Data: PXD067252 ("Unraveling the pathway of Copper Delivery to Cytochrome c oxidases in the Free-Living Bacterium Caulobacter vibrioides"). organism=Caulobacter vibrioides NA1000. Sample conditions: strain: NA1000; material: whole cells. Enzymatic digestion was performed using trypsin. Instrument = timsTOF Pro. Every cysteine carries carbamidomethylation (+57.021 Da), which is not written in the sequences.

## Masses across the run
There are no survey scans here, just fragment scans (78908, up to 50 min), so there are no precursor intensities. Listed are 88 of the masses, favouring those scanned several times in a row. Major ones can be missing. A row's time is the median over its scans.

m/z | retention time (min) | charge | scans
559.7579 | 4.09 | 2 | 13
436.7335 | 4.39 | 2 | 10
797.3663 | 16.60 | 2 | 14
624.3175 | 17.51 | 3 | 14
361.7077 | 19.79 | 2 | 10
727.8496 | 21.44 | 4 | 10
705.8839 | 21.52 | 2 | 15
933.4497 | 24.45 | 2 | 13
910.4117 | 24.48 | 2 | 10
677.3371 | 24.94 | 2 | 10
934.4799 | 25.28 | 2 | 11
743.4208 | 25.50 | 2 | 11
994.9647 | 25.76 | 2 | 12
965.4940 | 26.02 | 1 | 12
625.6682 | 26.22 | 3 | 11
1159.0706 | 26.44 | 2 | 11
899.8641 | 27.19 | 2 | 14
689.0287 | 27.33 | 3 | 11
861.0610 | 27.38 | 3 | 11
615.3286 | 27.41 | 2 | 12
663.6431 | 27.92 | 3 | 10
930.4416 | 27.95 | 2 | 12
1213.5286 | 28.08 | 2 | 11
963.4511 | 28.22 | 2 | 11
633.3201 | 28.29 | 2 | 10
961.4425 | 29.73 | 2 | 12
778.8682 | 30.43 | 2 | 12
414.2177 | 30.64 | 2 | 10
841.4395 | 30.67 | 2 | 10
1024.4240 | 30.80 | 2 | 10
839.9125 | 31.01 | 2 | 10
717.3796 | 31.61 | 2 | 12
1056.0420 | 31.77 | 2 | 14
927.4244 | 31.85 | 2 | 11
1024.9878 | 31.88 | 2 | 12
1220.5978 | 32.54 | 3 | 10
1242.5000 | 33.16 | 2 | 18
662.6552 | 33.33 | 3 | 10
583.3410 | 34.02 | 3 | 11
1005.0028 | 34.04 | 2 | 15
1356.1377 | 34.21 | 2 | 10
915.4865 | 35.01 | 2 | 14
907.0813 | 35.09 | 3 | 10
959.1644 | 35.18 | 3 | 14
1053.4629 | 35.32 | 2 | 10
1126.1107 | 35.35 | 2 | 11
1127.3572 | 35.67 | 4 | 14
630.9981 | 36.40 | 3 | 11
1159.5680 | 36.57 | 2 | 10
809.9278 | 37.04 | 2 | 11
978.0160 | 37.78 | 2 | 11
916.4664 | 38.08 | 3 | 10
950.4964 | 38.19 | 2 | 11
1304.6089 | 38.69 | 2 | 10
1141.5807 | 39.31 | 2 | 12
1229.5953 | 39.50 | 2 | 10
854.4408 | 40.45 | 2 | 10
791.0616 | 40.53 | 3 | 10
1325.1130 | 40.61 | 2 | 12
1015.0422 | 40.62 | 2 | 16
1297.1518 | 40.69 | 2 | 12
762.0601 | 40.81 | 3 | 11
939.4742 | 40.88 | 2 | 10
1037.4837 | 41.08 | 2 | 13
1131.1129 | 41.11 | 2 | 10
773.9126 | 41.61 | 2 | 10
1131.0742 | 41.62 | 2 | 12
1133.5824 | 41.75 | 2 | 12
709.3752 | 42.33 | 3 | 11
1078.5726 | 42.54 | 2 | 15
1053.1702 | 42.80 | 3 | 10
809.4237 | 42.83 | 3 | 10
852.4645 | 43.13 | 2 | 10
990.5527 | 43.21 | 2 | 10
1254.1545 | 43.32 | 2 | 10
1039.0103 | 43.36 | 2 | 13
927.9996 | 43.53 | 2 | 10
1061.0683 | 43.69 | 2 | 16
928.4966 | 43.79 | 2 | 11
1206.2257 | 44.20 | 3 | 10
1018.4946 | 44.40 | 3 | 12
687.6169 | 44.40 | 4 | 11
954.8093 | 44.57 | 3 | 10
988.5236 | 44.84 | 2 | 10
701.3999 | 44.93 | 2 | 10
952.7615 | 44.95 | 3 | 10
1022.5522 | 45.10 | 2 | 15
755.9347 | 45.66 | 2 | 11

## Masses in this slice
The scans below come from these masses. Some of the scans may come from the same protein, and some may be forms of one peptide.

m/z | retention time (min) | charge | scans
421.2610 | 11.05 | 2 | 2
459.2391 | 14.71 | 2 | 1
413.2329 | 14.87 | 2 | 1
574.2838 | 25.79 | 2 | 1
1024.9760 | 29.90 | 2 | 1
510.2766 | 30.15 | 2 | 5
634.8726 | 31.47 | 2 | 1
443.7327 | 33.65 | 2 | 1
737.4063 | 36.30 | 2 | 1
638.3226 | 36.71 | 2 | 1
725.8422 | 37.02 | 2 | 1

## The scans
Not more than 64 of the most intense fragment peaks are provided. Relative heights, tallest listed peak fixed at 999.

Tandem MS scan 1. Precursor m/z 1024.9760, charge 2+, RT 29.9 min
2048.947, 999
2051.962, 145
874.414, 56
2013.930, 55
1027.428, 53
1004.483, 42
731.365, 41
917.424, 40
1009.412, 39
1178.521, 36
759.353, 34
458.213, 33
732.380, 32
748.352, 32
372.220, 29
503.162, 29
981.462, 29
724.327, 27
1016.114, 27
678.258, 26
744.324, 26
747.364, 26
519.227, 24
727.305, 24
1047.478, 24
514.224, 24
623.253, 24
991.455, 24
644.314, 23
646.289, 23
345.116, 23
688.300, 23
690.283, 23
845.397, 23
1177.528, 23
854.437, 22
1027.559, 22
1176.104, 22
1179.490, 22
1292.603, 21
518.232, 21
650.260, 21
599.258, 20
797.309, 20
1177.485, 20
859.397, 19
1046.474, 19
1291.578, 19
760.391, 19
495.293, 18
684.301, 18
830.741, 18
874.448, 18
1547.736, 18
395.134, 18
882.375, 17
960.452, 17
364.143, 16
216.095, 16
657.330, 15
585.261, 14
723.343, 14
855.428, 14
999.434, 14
Top candidate: SQGSGSVGVLMGDPSGGYHTR, probability 0.90
What each peak is:
mz,ion
216.095,b2
585.261,b7-H2O
731.365,a9
759.353,b9
845.397,y17^2+
854.437,b10-H2O
855.428,b10-NH3
874.414,y8
917.424,y19^2+
981.462,y20^2+
1046.474,y10
1047.478,y10 iso1
1177.485,y11

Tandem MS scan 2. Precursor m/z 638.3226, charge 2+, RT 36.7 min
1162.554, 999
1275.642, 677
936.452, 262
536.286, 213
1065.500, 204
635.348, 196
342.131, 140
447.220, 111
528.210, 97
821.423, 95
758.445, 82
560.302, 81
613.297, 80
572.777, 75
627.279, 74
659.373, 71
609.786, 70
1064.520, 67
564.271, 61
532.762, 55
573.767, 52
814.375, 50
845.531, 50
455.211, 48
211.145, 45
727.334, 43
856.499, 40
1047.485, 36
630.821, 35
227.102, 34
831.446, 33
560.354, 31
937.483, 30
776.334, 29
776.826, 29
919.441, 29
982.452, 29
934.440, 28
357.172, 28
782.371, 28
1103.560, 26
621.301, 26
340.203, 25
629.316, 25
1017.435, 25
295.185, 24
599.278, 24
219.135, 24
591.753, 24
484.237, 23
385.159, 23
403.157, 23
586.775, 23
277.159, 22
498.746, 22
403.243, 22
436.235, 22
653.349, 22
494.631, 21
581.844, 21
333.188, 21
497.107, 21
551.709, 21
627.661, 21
Top candidate: LPEDWVGGQFK, probability 0.99
What each peak is:
mz,ion
211.145,b2
227.102,int PE
277.159,y2-NH3
455.211,b4
528.210,int PEDW
536.286,y5
572.777,y10-H2O^2+
629.316,p-H2O^2+
635.348,y6
821.423,y7
919.441,y8-NH3
936.452,y8
982.452,b9
1047.485,y9-H2O
1065.500,y9
1162.554,y10

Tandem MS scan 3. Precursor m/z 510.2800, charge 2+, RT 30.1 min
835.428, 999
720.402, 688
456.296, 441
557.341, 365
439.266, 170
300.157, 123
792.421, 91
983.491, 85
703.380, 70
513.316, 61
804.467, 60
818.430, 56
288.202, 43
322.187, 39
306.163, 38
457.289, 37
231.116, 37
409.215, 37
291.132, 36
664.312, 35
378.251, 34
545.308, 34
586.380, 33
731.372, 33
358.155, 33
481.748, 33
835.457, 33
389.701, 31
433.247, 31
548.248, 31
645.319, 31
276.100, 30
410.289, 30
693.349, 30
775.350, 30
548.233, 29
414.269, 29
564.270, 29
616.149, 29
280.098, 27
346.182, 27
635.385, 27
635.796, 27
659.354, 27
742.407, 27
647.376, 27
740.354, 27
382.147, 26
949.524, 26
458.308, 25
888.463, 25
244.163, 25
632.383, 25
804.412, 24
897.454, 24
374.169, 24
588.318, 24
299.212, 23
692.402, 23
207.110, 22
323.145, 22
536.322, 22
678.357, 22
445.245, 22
Top candidate: ALDYTPAIR, probability 0.99
What each peak is:
mz,ion
288.202,y2
300.157,b3
409.215,y7-H2O^2+
439.266,y4-NH3
456.296,y4
557.341,y5
564.270,b5
703.380,y6-NH3
720.402,y6
835.428,y7

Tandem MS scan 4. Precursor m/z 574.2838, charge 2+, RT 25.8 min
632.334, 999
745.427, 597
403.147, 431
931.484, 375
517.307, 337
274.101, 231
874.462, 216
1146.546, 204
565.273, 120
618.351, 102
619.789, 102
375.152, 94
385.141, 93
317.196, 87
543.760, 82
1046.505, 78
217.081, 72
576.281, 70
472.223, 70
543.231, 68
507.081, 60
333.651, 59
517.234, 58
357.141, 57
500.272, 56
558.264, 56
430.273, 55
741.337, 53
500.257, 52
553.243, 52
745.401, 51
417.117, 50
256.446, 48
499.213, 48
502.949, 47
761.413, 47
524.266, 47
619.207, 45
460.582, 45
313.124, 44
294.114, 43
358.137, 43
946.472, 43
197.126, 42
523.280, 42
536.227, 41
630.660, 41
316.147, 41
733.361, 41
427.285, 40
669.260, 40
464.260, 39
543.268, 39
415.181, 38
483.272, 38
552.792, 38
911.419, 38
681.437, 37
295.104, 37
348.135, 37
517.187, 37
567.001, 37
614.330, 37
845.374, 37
Top candidate: TDGEIDSLAAR, probability 0.99
What each peak is:
mz,ion
217.081,b2
274.101,b3
316.147,int IDS
317.196,y3
375.152,a4
385.141,b4-H2O
403.147,b4
415.181,int DGEI
430.273,y4
517.307,y5
565.273,p-H2O^2+
614.330,y6-H2O
632.334,y6
745.427,y7
874.462,y8
931.484,y9
1046.505,y10

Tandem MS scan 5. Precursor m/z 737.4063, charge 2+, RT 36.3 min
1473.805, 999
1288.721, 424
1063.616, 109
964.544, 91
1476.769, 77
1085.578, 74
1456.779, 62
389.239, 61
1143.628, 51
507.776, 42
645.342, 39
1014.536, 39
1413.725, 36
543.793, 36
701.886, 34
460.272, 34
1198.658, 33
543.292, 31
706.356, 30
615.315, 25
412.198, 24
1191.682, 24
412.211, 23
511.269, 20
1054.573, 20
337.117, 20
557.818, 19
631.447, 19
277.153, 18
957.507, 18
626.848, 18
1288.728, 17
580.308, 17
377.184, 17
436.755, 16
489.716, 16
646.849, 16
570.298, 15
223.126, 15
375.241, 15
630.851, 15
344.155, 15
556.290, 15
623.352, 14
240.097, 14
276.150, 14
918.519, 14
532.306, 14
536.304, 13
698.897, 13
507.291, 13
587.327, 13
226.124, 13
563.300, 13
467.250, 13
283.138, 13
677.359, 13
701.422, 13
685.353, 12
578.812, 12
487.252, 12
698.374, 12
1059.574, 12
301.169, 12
Top candidate: unknown

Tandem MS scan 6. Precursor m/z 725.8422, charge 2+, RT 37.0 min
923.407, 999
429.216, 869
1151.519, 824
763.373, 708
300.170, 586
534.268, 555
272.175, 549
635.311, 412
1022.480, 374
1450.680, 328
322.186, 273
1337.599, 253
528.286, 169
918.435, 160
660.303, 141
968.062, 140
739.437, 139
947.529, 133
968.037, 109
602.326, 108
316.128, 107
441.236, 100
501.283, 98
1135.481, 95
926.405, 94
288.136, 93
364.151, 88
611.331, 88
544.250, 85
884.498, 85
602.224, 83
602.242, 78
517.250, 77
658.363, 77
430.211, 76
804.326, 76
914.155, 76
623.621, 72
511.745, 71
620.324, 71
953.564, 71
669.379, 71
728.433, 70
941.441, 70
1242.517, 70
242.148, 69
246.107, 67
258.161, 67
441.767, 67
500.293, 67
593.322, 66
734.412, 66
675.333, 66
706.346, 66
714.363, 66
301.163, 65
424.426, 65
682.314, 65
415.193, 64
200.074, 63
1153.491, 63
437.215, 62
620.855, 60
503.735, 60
Top candidate: LWEVCQTPDFR, probability 0.99
What each peak is:
mz,ion
272.175,a2
288.136,int WE-CO
300.170,b2
316.128,int WE
322.186,y2
429.216,b3
437.215,y3
511.745,y8^2+
517.250,y4-NH3
528.286,b4
534.268,y4
635.311,y5
660.303,y10-H2O^2+
763.373,y6
923.407,y7
1022.480,y8
1151.519,y9
1337.599,y10
1450.680,p

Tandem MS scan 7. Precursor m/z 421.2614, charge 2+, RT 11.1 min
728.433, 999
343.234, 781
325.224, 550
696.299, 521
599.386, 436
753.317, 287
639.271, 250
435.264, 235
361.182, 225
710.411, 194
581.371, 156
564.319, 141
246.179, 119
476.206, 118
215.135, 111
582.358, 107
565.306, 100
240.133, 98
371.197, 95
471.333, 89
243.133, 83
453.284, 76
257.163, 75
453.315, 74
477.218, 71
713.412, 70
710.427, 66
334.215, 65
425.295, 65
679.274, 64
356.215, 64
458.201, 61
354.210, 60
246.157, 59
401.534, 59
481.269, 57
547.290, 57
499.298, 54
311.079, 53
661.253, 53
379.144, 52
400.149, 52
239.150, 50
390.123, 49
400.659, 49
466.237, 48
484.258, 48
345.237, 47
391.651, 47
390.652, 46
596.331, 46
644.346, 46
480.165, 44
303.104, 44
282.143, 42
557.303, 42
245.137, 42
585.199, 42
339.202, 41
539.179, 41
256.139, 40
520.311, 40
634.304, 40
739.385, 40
Top candidate: LEQKPVK, probability 0.99
What each peak is:
mz,ion
215.135,a2
243.133,b2
246.179,y2
325.224,y3-H2O
339.202,b6-H2O^2+
343.234,y3
371.197,b3
453.284,int QKPV
453.315,y4-H2O
471.333,y4
481.269,b4-H2O
582.358,y5-NH3
596.331,b5
599.386,y5
710.427,y6-H2O
728.433,y6
Likely interfering peptide: SGGYDDAR [z=2] - y2 246.157, y3 361.182, y4 476.206, y5 639.271, y6 696.299, y7 753.317

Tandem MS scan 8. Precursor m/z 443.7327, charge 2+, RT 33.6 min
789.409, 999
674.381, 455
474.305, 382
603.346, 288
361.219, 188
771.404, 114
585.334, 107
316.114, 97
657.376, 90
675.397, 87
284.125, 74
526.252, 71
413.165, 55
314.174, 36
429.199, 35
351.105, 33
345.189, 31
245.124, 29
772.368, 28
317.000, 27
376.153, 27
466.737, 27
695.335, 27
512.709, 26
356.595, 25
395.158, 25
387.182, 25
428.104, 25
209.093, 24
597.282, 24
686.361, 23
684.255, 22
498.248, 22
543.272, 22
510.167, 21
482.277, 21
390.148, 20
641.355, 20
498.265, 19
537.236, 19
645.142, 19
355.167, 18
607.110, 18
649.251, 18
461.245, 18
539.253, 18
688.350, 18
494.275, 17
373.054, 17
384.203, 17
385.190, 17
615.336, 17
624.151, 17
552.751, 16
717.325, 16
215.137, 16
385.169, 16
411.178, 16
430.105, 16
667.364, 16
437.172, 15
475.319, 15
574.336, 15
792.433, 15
Top candidate: PDAEIVSR, probability 0.99
What each peak is:
mz,ion
245.124,y2-NH3
284.125,b3
316.114,int DAE
361.219,y3
385.169,a4
395.158,b4-H2O
413.165,b4
429.199,int DAEI
474.305,y4
526.252,b5
585.334,y5-H2O
603.346,y5
674.381,y6
771.404,y7-H2O
789.409,y7

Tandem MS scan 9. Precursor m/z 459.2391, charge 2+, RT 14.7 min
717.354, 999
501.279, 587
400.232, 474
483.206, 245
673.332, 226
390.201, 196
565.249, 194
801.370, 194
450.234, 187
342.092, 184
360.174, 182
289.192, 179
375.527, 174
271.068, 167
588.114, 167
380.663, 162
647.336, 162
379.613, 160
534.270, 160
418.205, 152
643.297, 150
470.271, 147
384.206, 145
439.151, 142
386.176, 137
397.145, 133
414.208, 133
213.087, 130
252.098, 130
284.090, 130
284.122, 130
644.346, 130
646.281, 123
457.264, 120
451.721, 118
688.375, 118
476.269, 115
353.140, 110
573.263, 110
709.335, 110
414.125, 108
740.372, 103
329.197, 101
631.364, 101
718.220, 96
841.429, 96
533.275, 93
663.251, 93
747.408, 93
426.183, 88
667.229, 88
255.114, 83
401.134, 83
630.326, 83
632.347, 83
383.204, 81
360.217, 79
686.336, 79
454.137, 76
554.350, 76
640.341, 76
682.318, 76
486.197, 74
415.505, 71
Top candidate: SLSETPQR, probability 0.98
What each peak is:
mz,ion
383.204,y3-NH3
400.232,y3
450.234,p-H2O^2+
501.279,y4
630.326,y5
717.354,y6

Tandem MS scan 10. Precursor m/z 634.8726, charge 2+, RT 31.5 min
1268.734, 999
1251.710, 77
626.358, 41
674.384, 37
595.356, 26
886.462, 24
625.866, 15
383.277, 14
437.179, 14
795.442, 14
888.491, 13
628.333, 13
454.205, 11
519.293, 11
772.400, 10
Top candidate: RLLPDAEIVSR, probability 0.90
What each peak is:
mz,ion
383.277,b3
595.356,b5
625.866,p-H2O^2+
626.358,p-NH3^2+
674.384,y6
795.442,b7
886.462,y8
1268.734,p

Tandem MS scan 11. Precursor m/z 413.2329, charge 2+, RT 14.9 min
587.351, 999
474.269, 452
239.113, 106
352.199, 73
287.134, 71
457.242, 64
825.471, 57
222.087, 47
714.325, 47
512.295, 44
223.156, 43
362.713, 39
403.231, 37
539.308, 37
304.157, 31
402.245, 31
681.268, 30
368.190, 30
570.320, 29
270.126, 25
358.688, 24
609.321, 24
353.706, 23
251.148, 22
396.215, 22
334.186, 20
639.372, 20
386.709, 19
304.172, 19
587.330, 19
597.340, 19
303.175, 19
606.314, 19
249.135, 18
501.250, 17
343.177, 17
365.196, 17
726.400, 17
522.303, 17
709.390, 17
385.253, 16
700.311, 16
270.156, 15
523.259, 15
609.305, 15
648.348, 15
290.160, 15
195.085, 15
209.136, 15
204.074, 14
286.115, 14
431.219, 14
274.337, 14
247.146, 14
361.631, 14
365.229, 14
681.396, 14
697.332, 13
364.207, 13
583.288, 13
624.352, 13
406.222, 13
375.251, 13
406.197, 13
Top candidate: THLAVER, probability 0.99
What each peak is:
mz,ion
223.156,int HL-CO
239.113,b2
251.148,int HL
287.134,y2-NH3
304.157,y2
334.186,b3-H2O
352.199,b3
353.706,y6-H2O^2+
362.713,y6^2+
403.231,y3
457.242,y4-NH3
474.269,y4
522.303,b5
570.320,y5-NH3
587.351,y5

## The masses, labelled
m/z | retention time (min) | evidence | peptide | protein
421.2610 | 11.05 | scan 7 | LEQKPVK | ATP-dependent DNA helicase (A0A0H3C6D8)
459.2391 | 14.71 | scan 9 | SLSETPQR | ATP-dependent DNA helicase (A0A0H3C6D8)
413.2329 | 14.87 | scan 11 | THLAVER | ATP-dependent DNA helicase (A0A0H3C6D8)
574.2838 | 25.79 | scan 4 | TDGEIDSLAAR | ATP-dependent DNA helicase (A0A0H3C6D8)
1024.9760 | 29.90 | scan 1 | SQGSGSVGVLMGDPSGGYHTR | LacI-family transcriptional regulator (A0A0H3C5A4)
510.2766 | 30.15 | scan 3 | ALDYTPAIR | ATP-dependent DNA helicase (A0A0H3C6D8)
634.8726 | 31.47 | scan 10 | RLLPDAEIVSR | ATP-dependent DNA helicase (A0A0H3C6D8)
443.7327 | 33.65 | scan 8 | PDAEIVSR | ATP-dependent DNA helicase (A0A0H3C6D8)
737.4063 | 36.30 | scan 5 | unknown | -
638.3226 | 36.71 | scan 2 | LPEDWVGGQFK | ATP-dependent DNA helicase (A0A0H3C6D8)
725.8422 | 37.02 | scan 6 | LWEVCQTPDFR | ATP-dependent DNA helicase (A0A0H3C6D8)

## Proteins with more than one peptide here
- Scans 2, 3, 4, 6, 7, 8, 9, 10 and 11: 9 peptides of ATP-dependent DNA helicase (CCNA_00694, A0A0H3C6D8). These scans cover residues 25-31, 141-151, 323-330, 368-378, 403-413, 418-428, 782-790 and 807-813 of its 855 residues.